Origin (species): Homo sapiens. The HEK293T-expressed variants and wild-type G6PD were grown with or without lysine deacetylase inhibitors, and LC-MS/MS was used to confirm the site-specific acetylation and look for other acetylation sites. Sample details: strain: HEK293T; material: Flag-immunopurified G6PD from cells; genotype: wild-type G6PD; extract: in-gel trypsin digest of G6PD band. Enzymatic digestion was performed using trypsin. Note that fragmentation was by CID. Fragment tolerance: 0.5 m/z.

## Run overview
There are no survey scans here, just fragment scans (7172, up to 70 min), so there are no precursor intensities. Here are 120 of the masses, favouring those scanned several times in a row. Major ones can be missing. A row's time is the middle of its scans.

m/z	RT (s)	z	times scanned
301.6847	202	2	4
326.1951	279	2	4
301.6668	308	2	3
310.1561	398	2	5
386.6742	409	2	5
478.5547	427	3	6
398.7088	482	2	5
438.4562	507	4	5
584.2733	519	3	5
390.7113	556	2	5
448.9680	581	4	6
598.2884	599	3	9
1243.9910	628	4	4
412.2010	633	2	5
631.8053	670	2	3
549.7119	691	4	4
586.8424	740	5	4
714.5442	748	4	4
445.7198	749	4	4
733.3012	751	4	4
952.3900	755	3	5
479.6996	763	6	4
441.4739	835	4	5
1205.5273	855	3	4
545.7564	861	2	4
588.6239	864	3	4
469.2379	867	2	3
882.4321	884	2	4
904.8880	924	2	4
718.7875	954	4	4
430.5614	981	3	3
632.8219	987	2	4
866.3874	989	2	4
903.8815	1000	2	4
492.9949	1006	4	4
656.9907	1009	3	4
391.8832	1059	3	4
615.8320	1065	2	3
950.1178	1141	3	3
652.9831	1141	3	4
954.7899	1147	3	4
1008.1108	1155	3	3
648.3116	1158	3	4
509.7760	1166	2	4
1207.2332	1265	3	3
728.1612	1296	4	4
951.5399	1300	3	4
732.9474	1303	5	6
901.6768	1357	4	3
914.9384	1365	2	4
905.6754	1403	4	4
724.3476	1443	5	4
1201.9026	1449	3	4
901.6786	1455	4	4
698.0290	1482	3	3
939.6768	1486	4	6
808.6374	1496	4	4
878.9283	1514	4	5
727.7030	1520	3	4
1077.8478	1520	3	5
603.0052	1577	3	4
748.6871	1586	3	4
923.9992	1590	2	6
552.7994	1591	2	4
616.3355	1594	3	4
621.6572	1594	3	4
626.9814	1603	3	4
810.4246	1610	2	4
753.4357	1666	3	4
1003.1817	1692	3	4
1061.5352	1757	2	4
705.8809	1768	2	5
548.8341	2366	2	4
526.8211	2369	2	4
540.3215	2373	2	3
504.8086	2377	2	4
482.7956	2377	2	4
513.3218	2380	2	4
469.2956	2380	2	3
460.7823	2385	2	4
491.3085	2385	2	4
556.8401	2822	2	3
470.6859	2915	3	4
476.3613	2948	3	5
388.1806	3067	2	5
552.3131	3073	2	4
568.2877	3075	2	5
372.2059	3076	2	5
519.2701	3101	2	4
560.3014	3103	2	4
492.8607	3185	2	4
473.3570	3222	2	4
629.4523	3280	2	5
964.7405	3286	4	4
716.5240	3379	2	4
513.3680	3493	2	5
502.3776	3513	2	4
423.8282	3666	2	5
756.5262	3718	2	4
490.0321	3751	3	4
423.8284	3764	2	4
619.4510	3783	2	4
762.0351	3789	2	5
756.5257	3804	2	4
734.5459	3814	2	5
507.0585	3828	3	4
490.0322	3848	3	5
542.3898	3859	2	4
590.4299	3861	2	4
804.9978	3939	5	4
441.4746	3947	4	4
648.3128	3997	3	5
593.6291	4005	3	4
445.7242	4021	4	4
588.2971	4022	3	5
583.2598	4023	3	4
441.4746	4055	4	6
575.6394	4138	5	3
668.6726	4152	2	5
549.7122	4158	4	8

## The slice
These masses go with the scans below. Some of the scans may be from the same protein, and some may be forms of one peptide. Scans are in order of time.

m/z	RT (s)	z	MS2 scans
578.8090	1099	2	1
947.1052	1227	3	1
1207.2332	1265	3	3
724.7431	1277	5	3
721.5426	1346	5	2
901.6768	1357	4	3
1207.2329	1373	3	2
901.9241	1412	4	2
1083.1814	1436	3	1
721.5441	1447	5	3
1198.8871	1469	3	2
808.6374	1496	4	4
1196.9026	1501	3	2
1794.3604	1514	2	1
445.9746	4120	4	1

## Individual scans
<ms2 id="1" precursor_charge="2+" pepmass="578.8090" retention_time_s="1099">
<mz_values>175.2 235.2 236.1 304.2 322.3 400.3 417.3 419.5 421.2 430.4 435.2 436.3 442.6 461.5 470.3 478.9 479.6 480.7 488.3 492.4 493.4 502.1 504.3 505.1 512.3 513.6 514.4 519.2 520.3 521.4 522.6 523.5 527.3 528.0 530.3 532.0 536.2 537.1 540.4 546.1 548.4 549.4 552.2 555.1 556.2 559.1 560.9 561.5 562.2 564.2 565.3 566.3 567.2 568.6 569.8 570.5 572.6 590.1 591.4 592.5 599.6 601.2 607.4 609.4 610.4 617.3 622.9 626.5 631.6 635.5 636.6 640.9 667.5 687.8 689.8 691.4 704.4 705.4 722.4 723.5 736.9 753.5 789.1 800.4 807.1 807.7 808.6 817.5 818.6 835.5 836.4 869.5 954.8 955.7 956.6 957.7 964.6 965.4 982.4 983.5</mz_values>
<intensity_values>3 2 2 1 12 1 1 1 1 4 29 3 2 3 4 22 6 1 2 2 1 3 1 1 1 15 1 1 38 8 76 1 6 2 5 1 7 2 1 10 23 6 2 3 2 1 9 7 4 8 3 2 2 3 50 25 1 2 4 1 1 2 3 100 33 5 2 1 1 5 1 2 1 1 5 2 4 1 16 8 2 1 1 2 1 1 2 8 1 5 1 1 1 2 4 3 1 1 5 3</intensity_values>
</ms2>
Fragment matches: {"y4": 522.6, "precursor-H2O 2+": 569.8, "y3": 435.2, "b6": 722.4, "y2": 322.3, "b7-H2O": 817.5, "b6 iso1": 723.5, "b7": 835.5, "b6-H2O": 704.4, "a5": 607.4, "y3 iso1": 436.3, "y1": 175.2, "b7 iso1": 836.4, "b7-H2O iso1": 818.6, "y4 iso1": 523.5}
Hits:
- DRSYLSIFR - 60%
- DRSYSLIFR - 35%
The order of two neighbouring residues is in doubt.
Protein: Protein Aster-C (GRAMD1C, Q8IYS0), if the peptide is right

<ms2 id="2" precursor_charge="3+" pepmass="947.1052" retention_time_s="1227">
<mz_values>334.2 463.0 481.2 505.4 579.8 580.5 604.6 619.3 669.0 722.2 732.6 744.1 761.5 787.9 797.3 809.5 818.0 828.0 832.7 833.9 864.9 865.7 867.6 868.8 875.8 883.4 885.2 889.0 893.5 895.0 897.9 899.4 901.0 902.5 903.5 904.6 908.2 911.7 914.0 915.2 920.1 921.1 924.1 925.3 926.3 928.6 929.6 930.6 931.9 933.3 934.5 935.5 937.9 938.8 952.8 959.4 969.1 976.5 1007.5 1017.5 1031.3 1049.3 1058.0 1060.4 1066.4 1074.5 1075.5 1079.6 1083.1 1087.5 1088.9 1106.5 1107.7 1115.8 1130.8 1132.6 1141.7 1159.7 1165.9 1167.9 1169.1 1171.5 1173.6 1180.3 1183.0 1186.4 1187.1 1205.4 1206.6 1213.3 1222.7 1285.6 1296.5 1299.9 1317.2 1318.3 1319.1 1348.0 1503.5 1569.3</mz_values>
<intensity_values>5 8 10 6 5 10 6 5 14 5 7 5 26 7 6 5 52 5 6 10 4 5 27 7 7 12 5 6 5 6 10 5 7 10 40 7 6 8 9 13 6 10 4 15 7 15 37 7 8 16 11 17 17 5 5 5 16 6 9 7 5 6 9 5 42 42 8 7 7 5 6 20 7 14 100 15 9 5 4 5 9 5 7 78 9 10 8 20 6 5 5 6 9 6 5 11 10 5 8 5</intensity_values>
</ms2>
Fragment matches: {"y22 2+": 1130.8, "y23 2+": 1180.3, "y16 2+": 818.0, "y21 2+": 1066.4, "y11": 1074.5, "y9": 903.5, "y17 2+": 867.6, "y15 2+": 761.5, "b11": 1205.4, "b10": 1106.5, "b18 2+": 969.1, "y13 2+": 669.0, "b16 2+": 883.4, "b5": 580.5, "b15 2+": 833.9, "b4": 481.2, "b9": 1007.5, "b25 2+": 1296.5, "y11 iso1": 1075.5, "y12": 1173.6, "y9 iso1": 904.6, "b11 iso1": 1206.6, "y5": 505.4, "b8": 893.5, "b3-H2O": 334.2, "y20 2+": 1031.3}
Hits:
- C[Trioxidation]ISEVQANNVVLGQYVGNPDGEGEATK - 85%
Protein: Glucose-6-phosphate 1-dehydrogenase (G6PD, P11413)

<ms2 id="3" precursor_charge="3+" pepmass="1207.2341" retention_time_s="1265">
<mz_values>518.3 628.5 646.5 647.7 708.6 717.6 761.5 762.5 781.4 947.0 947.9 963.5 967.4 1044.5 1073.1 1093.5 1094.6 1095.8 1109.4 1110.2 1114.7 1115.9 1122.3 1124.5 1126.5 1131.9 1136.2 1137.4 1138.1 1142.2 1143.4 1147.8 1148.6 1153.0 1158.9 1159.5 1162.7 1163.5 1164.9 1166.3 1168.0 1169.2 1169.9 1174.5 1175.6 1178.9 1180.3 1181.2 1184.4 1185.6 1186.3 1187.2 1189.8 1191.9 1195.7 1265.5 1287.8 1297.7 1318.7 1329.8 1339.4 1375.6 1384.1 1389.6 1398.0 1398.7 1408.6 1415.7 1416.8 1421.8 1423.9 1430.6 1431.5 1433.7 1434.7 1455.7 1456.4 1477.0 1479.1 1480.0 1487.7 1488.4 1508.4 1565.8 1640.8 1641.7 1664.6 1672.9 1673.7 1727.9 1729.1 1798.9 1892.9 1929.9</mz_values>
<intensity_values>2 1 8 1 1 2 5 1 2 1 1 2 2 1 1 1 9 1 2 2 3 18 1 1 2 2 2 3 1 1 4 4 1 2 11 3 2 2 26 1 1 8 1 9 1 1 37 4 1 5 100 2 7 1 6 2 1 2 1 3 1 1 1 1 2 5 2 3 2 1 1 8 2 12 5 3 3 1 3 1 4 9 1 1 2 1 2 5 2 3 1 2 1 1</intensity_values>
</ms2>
Fragment matches: {"b29 3+": 1115.9, "y13": 1433.7, "b30 3+": 1158.9, "y5": 646.5, "b25 2+": 1430.6, "y21 2+": 1189.8, "y13 iso1": 1434.7, "y6": 761.5, "b14": 1727.9, "y13-H2O": 1415.7, "y8": 963.5, "y13-H2O iso1": 1416.8, "y6 iso1": 762.5, "y5 iso1": 647.7}
Hits:
- DVM[Oxidation]QNHLLQM[Oxidation]LC[Carbamidomethyl]LVAMEKPASTNSDDVRDEK - 95%
Protein: Glucose-6-phosphate 1-dehydrogenase (G6PD, P11413)

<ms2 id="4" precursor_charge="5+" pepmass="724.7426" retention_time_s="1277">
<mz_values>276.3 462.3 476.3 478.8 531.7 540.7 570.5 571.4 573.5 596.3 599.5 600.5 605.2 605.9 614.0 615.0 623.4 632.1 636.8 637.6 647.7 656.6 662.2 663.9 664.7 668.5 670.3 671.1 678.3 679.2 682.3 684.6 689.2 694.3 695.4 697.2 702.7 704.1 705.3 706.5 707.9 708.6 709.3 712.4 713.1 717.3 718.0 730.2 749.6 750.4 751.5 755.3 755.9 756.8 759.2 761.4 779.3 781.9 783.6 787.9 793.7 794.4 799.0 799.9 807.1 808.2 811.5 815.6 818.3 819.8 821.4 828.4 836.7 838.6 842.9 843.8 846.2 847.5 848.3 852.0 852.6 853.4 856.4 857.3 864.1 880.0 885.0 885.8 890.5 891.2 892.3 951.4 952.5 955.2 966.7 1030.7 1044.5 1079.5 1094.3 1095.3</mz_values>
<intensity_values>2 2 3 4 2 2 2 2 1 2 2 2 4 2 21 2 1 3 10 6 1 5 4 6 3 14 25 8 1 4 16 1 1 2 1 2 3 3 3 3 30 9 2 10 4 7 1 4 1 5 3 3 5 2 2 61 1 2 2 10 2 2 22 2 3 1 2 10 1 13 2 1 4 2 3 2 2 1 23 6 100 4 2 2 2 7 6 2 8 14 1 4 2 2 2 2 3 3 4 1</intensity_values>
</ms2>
Fragment matches: {"y6": 761.4, "y19 3+": 707.9, "y18 3+ or b11 2+": 670.3, "y21 3+": 799.0, "b10 2+": 614.0, "b8": 951.4, "b9": 1079.5, "b7": 838.6, "b8 iso1": 952.5}
Hits:
- DVMQNHLLQM[Oxidation]LC[Carbamidomethyl]LVAM[Oxidation]EKPASTNSDDVRDEK - 98%
Protein: Glucose-6-phosphate 1-dehydrogenase (G6PD, P11413)

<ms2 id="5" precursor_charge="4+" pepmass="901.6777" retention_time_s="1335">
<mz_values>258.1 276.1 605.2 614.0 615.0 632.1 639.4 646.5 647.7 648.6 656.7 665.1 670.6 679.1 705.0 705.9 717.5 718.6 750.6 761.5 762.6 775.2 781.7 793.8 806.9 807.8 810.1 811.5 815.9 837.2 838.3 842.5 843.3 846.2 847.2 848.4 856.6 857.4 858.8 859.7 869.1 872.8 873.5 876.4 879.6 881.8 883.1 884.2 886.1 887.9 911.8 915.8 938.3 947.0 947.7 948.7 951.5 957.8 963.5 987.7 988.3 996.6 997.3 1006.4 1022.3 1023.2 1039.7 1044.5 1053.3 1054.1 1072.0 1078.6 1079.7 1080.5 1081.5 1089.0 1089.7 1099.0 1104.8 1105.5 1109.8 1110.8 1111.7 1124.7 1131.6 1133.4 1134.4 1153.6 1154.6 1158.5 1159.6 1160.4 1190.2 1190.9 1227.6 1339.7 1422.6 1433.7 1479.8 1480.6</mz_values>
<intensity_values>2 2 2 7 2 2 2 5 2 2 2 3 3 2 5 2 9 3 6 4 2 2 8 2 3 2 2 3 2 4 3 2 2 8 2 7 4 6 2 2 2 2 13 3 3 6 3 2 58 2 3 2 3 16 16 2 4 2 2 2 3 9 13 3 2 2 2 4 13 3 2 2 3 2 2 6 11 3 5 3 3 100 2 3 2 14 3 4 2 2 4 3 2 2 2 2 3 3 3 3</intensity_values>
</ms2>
Against scan 4, the neutral mass is about 15.99 Da lighter. Shared peaks include that scan's b8, b9 and y6.
Fragment matches: {"y17 2+": 947.0, "y20 2+": 1133.4, "y19 2+": 1053.3, "y13 2+": 717.5, "y18 2+": 996.6, "y5": 646.5, "y6": 761.5, "b8": 951.5, "y13": 1433.7, "b9": 1079.7, "y7": 876.4, "b26 2+": 1479.8, "y2": 276.1, "b11": 1339.7, "b9 iso1": 1080.5, "y6 iso1": 762.6}
Hits:
- DVMQNHLLQM[Oxidation]LC[Carbamidomethyl]LVAMEKPASTNSDDVRDEK - 95%
Protein: Glucose-6-phosphate 1-dehydrogenase (G6PD, P11413)

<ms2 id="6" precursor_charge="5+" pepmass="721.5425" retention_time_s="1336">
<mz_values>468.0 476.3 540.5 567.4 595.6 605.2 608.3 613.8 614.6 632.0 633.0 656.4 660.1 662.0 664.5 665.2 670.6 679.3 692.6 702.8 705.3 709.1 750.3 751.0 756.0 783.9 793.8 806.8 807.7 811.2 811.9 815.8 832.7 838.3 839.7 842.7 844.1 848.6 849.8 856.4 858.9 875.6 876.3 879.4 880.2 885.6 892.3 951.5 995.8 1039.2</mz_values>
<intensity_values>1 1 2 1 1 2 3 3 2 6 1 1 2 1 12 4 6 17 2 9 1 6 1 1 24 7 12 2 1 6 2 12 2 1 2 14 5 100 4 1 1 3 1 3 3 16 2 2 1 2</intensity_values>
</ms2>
Relative to scan 4, this peptide measures about 16.00 Da lighter. The peaks in common include that scan's b8 and b10 2+. Moved by the same mass, divided by the ion's charge: that scan's y19 3+ to 702.8, y21 3+ to 793.8.
Fragment matches: {"y20 3+": 756.0, "y23 3+": 885.6, "y22 3+": 842.7, "y21 3+": 793.8, "y19 3+": 702.8, "b11 2+": 670.6, "b10 2+": 613.8, "b8": 951.5}
Hits:
- DVMQNHLLQM[Oxidation]LC[Carbamidomethyl]LVAMEKPASTNSDDVRDEK - 80%
Protein: Glucose-6-phosphate 1-dehydrogenase (G6PD, P11413), if the peptide is right

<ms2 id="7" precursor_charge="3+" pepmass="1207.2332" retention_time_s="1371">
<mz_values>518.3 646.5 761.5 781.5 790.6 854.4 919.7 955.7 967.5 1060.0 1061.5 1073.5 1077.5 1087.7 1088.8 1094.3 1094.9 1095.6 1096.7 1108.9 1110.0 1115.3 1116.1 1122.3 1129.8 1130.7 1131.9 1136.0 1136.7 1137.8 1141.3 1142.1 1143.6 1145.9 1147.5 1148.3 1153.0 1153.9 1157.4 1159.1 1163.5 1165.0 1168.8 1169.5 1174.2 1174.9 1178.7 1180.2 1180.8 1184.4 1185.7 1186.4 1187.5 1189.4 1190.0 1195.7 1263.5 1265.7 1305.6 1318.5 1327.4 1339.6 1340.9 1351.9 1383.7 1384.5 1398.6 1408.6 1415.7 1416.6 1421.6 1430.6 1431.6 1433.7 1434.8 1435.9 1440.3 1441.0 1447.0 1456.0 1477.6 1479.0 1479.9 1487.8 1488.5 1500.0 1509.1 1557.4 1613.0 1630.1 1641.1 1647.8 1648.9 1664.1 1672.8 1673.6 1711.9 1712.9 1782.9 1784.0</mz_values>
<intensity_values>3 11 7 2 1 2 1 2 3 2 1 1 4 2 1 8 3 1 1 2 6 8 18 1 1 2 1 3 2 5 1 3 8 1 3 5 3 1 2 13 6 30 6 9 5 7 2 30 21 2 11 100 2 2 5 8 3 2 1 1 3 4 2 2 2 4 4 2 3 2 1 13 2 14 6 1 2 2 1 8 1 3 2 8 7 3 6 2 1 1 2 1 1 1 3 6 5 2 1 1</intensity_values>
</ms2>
Same precursor as scan 3, but 2 min later. A modification may sit on another residue here, which would move the fragments between the two sites. The peaks in common include that scan's b25 2+, y5, y6 and y13.
Fragment matches: {"y13": 1433.7, "b25 2+": 1430.6, "y5": 646.5, "b18 2+": 1094.3, "b26 2+": 1487.8, "y6": 761.5, "y13 iso1": 1434.8, "y26 2+": 1509.1, "b14": 1711.9, "b11": 1339.6, "b8": 967.5, "y23 2+": 1327.4, "y13-H2O": 1415.7, "b14 iso1": 1712.9, "y24 2+": 1383.7, "y25 2+": 1440.3, "b7": 854.4, "y14 2+": 781.5, "y13-H2O iso1": 1416.6}
Hits:
- DVM[Oxidation]QNHLLQMLC[Carbamidomethyl]LVAM[Oxidation]EKPASTNSDDVRDEK - 98%
Protein: Glucose-6-phosphate 1-dehydrogenase (G6PD, P11413)

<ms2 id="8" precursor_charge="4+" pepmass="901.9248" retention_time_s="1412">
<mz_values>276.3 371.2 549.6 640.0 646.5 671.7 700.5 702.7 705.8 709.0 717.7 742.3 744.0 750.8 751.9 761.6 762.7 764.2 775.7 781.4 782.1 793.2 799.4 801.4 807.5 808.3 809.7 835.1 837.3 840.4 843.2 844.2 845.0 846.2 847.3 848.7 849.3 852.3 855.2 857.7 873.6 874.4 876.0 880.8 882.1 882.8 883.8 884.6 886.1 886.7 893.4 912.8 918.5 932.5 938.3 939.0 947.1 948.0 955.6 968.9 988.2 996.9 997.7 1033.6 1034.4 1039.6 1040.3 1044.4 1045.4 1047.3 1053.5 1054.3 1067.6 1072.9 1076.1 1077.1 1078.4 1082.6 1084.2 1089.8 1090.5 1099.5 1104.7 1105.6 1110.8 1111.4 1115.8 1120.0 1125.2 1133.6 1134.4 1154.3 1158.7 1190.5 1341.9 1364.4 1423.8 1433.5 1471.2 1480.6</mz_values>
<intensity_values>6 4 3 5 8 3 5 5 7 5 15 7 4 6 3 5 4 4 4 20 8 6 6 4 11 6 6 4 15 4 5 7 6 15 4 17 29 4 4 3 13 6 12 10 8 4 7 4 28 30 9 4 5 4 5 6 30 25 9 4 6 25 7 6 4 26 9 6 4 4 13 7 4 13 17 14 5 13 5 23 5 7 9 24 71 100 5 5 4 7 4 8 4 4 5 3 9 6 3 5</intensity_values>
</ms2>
Fragment matches: {"b29 3+": 1110.8, "y17 2+": 947.1, "y18 2+": 996.9, "y14 2+": 781.4, "y15 2+": 846.2, "y19 2+": 1053.5, "b13 2+": 807.5, "b6": 742.3, "y13": 1433.5}
Hits:
- DVM[Oxidation]QN[Deamidated]HLLQMLC[Carbamidomethyl]LVAMEKPASTNSDDVRDEK - 35%
- DVM[Oxidation]Q[Deamidated]NHLLQMLC[Carbamidomethyl]LVAMEKPASTNSDDVRDEK - 25%
- DVM[Oxidation]QNHLLQMLC[Carbamidomethyl]LVAMEKPASTN[Deamidated]SDDVRDEK - 15%
The fragments leave the site open.
Protein: Glucose-6-phosphate 1-dehydrogenase (G6PD, P11413), if the peptide is right

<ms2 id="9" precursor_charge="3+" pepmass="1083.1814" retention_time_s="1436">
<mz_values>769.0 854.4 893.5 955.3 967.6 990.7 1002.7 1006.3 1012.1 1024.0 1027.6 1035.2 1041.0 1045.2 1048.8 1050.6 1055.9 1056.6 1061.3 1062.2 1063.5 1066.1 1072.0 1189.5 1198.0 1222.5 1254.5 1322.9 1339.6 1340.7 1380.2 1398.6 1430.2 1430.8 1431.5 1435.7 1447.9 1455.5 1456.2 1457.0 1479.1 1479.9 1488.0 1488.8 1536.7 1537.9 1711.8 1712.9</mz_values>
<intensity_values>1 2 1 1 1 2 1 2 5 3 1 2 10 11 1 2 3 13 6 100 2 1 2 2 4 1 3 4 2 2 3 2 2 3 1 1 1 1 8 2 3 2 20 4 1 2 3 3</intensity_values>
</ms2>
Relative to scan 7, the neutral mass is about 372.16 Da lighter. The peaks in common include that scan's b11, b14, b25 2+ and b26 2+. Shifted by that mass, divided by the ion's charge: that scan's y13 to 1061.3 (y10 here), y24 2+ to 1198.0 (y21 2+ here), y25 2+ to 1254.5 (y22 2+ here), y26 2+ to 1322.9 (y23 2+ here).
Fragment matches: {"b26 2+": 1488.0, "y27 3+": 1045.2, "y10": 1061.3, "y21 2+": 1198.0, "y23 2+": 1322.9, "y22 2+": 1254.5, "b14": 1711.8, "b14 iso1": 1712.9, "b25 2+": 1430.2, "b11": 1339.6, "b11 iso1": 1340.7, "y14": 1536.7}
Hits:
- DVM[Oxidation]QNHLLQMLC[Carbamidomethyl]LVAM[Oxidation]EKPASTNSDDVR - 85%
Protein: Glucose-6-phosphate 1-dehydrogenase (G6PD, P11413)

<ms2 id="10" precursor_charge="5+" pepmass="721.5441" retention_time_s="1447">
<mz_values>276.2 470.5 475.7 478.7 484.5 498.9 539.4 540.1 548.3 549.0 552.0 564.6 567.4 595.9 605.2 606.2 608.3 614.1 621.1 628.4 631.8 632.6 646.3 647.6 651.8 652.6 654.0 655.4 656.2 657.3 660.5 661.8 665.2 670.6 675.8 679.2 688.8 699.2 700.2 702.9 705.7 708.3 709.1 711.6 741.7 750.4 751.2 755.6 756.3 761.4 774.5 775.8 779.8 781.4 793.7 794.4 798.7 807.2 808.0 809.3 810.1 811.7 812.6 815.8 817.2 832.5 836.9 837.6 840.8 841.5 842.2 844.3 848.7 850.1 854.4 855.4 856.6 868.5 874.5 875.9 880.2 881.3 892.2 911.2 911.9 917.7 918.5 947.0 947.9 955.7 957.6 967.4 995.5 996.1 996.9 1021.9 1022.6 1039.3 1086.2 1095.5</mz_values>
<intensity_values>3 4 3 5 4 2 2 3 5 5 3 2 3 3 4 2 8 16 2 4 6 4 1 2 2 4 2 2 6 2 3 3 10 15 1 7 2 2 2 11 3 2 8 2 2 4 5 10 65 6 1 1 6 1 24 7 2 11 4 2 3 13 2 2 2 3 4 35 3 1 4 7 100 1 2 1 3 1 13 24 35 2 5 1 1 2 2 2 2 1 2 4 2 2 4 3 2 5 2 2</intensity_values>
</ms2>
Compared with scan 4, the neutral mass is about 15.99 Da lighter. Shared peaks include scan 4's b10 2+ and y6. Moved by the same mass, divided by the ion's charge: that scan's y21 3+ to 793.7.
Fragment matches: {"y23 3+": 880.2, "y21 3+": 793.7, "b10 2+": 614.1, "b11 2+": 670.6, "b13 2+": 807.2, "y6": 761.4, "y5-H2O": 628.4, "b8": 967.4, "y2": 276.2, "b9": 1095.5, "b7": 854.4, "b7 iso1": 855.4}
Hits:
- DVM[Oxidation]QNHLLQMLC[Carbamidomethyl]LVAMEKPASTNSDDVRDEK - 95%
Protein: Glucose-6-phosphate 1-dehydrogenase (G6PD, P11413)

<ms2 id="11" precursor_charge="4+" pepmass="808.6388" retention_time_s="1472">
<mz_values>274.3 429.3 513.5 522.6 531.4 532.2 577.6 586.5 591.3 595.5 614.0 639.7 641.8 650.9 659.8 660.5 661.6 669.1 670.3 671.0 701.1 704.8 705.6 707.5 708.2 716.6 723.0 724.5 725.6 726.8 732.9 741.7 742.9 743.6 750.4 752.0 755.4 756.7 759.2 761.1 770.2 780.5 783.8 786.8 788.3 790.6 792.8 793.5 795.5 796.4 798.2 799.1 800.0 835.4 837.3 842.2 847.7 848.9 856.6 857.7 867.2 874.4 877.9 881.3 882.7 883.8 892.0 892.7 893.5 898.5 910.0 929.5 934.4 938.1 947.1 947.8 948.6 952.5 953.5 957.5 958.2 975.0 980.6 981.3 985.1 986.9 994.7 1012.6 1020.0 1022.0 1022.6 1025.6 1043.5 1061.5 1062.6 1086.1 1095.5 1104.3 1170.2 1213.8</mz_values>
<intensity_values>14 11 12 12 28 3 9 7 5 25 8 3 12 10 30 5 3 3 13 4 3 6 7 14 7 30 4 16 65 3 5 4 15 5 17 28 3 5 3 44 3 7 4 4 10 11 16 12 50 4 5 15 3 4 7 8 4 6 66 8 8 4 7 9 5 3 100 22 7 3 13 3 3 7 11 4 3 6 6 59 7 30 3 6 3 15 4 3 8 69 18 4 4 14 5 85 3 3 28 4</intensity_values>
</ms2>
Fragment matches: {"b15 2+": 892.0, "b18 2+": 1086.1, "b17 2+": 1022.0, "b14 2+": 856.6, "y13 2+ or b6": 725.6, "b16 2+": 957.5, "y14 2+": 761.1, "y12 2+": 659.8, "b20 2+": 1170.2, "y14-H2O 2+": 752.0, "y10 2+ or b9-H2O 2+": 531.4, "y11 2+": 595.5, "b12 2+": 750.4, "b18 3+": 724.5, "y21 3+": 799.1, "b26 3+": 986.9, "y2": 274.3, "y10": 1061.5, "b11 2+": 670.3, "y17 2+": 947.1, "y7-H2O": 788.3, "b23 3+": 881.3, "y16 2+": 867.2, "y5": 591.3, "y10-H2O": 1043.5}
Hits:
- DVMQNHLLQM[Oxidation]LC[Carbamidomethyl]LVAMEKPASTNSDDVR - 50%
- DVM[Oxidation]QNHLLQMLC[Carbamidomethyl]LVAMEKPASTNSDDVR - 50%
The fragments leave the site open.
Protein: Glucose-6-phosphate 1-dehydrogenase (G6PD, P11413)

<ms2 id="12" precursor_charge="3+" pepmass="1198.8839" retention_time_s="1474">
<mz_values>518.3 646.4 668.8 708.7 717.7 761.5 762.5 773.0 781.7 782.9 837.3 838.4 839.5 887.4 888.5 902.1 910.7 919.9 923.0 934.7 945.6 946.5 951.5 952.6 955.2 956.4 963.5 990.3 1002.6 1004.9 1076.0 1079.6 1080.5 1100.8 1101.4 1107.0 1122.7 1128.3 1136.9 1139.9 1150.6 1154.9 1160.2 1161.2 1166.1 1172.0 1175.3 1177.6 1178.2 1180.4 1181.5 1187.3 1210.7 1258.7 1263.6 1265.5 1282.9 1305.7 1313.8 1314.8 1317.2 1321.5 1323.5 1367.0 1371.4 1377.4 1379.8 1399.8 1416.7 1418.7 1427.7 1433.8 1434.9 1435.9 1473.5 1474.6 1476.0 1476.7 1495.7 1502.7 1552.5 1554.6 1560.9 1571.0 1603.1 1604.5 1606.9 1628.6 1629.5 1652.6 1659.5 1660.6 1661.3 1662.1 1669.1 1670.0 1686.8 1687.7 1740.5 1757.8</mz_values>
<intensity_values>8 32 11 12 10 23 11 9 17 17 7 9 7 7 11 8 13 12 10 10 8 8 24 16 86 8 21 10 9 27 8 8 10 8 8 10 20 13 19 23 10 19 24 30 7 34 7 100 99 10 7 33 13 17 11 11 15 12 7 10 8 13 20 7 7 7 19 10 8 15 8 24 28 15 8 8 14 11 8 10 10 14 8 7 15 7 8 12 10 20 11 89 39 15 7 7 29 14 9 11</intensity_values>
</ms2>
Against scan 5, the neutral mass is about 9.05 Da lighter. Shared peaks include scan 5's b8, b9, y5, y6 and y13.
Fragment matches: {"b29 2+": 1660.6, "y17 2+": 955.2, "y5": 646.4, "b14": 1686.8, "y18 2+": 1004.9, "y13": 1433.8, "b8": 951.5, "y6": 761.5, "y8": 963.5, "y20 2+": 1136.9, "y22 2+": 1258.7, "b8 iso1": 952.6, "b28 2+": 1603.1, "b14 iso1": 1687.7, "b10": 1210.7, "b11-H2O": 1305.7, "y24 3+ or y16 2+": 919.9, "b15": 1757.8, "y12 2+": 668.8, "y6 iso1": 762.5, "y11": 1265.5, "y30 2+": 1740.5, "b7": 838.4, "y13-NH3": 1416.7, "b9": 1079.6, "y23-H2O 2+": 1313.8}
Hits:
- DVMQNHLLQMLC[Trioxidation]LVAM[Oxidation]EKPASTNSDDVRDEK - 90%
Protein: Glucose-6-phosphate 1-dehydrogenase (G6PD, P11413)

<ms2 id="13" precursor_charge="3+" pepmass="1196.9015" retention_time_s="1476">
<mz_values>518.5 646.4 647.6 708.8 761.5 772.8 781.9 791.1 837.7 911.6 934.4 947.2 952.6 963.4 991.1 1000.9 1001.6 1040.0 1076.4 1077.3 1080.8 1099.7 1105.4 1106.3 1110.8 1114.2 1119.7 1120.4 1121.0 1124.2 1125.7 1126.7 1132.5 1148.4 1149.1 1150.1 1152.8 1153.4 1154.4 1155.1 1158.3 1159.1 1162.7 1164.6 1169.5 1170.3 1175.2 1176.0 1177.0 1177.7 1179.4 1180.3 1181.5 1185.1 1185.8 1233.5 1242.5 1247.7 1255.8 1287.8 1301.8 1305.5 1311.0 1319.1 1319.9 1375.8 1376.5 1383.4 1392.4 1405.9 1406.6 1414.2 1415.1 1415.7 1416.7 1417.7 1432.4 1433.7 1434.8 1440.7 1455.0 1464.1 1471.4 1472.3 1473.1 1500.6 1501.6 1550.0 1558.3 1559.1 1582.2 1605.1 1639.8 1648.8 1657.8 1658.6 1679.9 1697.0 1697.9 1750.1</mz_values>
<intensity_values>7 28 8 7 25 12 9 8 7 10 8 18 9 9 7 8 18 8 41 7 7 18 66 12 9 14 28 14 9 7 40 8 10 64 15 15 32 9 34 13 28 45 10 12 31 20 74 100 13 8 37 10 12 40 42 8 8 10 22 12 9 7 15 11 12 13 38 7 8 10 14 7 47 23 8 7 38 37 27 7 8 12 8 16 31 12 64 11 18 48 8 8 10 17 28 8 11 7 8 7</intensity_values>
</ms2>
Fragment matches: {"y25 2+": 1432.4, "y30 3+": 1158.3, "y5": 646.4, "y6": 761.5, "y13-H2O": 1415.7, "y17 2+": 947.2, "y24 2+": 1375.8, "y26 2+": 1500.6, "y23 2+": 1319.1, "y16 2+": 911.6, "y8": 963.4, "b8-NH3": 934.4, "y5 iso1": 647.6, "b11-H2O": 1305.5, "y20-H2O 2+": 1124.2, "b25 2+": 1414.2}
Hits:
- DVMQNHLLQMLC[Carbamidomethyl]LVAMEKPASTNSDDVRDEK at M+1 - 40%
- DVMQN[Deamidated]HLLQMLC[Carbamidomethyl]LVAMEKPASTNSDDVRDEK - 30%
- DVMQ[Deamidated]NHLLQMLC[Carbamidomethyl]LVAMEKPASTNSDDVRDEK - 5%
Protein: Glucose-6-phosphate 1-dehydrogenase (G6PD, P11413), if the peptide is right

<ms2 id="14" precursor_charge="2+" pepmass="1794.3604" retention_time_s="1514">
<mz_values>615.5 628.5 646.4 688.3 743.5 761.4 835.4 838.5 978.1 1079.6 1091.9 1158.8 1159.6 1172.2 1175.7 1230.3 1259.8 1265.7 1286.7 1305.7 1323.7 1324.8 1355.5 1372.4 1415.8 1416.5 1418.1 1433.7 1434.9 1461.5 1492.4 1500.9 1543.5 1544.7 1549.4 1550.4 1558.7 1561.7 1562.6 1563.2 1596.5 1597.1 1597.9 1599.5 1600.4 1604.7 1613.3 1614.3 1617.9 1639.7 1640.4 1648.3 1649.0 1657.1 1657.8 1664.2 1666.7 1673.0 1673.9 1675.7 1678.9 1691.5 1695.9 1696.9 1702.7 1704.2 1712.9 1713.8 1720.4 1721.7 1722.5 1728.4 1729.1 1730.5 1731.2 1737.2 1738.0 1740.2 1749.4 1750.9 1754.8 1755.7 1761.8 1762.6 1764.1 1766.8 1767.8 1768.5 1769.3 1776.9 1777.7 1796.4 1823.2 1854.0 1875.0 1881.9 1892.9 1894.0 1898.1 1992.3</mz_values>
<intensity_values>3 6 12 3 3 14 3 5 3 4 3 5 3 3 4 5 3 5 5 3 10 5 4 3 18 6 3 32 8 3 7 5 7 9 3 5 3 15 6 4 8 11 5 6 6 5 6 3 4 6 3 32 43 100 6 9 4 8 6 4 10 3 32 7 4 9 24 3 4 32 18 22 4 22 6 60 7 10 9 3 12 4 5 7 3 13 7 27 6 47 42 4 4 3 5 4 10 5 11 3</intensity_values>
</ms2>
Relative to scan 5, this peptide measures about 15.98 Da lighter. The peaks in common include that scan's b9, y5, y6 and y13. Shifted by that mass: that scan's b11 to 1323.7.
Fragment matches: {"b29 2+": 1657.1, "y30 2+": 1737.2, "b14": 1695.9, "b30 2+": 1721.7, "y13": 1433.7, "y14": 1561.7, "y6": 761.4, "b15": 1766.8, "y5": 646.4, "b16": 1898.1, "b11": 1323.7, "y17": 1892.9, "b14-NH3": 1678.9, "y14-NH3": 1544.7, "b15 iso1": 1767.8, "b14 iso1": 1696.9, "y14 iso1": 1562.6, "y17 iso1": 1894.0, "b11 iso1": 1324.8, "y11": 1265.7, "b7": 838.5, "b9": 1079.6, "y6-H2O": 743.5, "b11-H2O": 1305.7}
Hits:
- DVMQNHLLQMLC[Carbamidomethyl]LVAMEKPASTNSDDVRDEK - 90%
Protein: Glucose-6-phosphate 1-dehydrogenase (G6PD, P11413)

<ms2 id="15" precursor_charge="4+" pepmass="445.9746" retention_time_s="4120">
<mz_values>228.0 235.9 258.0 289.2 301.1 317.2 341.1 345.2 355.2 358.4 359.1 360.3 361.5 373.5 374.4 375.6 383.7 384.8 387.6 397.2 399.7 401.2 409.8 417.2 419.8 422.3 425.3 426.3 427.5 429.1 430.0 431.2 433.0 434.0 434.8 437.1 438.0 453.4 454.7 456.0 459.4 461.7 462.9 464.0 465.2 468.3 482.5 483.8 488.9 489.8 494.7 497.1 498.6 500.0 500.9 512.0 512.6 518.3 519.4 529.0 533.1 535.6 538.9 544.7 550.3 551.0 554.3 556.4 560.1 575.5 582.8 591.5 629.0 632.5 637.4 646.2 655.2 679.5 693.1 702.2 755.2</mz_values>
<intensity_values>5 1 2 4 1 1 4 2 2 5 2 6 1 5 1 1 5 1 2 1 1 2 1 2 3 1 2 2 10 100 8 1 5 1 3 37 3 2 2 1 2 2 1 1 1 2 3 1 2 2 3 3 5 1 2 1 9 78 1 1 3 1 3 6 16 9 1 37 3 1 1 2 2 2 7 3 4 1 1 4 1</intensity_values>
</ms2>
Fragment matches: -
Hits: none found

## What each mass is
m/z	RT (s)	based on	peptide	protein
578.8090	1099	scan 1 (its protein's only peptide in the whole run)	DRSYLSIFR (uncertain)	GRAMD1C, if the peptide is right (rests on one peptide)
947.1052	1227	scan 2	C[Trioxidation]ISEVQANNVVLGQYVGNPDGEGEATK	G6PD
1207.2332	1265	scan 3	DVM[Oxidation]QNHLLQM[Oxidation]LC[Carbamidomethyl]LVAMEKPASTNSDDVRDEK	G6PD
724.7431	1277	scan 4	DVMQNHLLQM[Oxidation]LC[Carbamidomethyl]LVAM[Oxidation]EKPASTNSDDVRDEK	G6PD
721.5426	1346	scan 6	DVMQNHLLQM[Oxidation]LC[Carbamidomethyl]LVAMEKPASTNSDDVRDEK (uncertain)	G6PD, if the peptide is right
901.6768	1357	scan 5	DVMQNHLLQM[Oxidation]LC[Carbamidomethyl]LVAMEKPASTNSDDVRDEK	G6PD
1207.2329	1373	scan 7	DVM[Oxidation]QNHLLQMLC[Carbamidomethyl]LVAM[Oxidation]EKPASTNSDDVRDEK	G6PD
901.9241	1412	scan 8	DVM[Oxidation]QN[Deamidated]HLLQMLC[Carbamidomethyl]LVAMEKPASTNSDDVRDEK (only a guess)	G6PD, if the peptide is right
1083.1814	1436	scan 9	DVM[Oxidation]QNHLLQMLC[Carbamidomethyl]LVAM[Oxidation]EKPASTNSDDVR	G6PD
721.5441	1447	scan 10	DVM[Oxidation]QNHLLQMLC[Carbamidomethyl]LVAMEKPASTNSDDVRDEK	G6PD
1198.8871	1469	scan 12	DVMQNHLLQMLC[Trioxidation]LVAM[Oxidation]EKPASTNSDDVRDEK	G6PD
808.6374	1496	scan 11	DVMQNHLLQM[Oxidation]LC[Carbamidomethyl]LVAMEKPASTNSDDVR (site uncertain)	G6PD
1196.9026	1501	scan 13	DVMQNHLLQMLC[Carbamidomethyl]LVAMEKPASTNSDDVRDEK at M+1 (only a guess)	G6PD, if the peptide is right
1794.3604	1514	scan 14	DVMQNHLLQMLC[Carbamidomethyl]LVAMEKPASTNSDDVRDEK	G6PD
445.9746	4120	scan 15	unknown	-

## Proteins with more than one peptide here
- Scans 2, 3, 4, 5, 7, 9, 10, 11, 12 and 14: 3 peptides of Glucose-6-phosphate 1-dehydrogenase (G6PD, P11413). These scans cover residues 258-288 and 294-320 of its 515 residues. Scans 6, 8 and 13 may belong here too.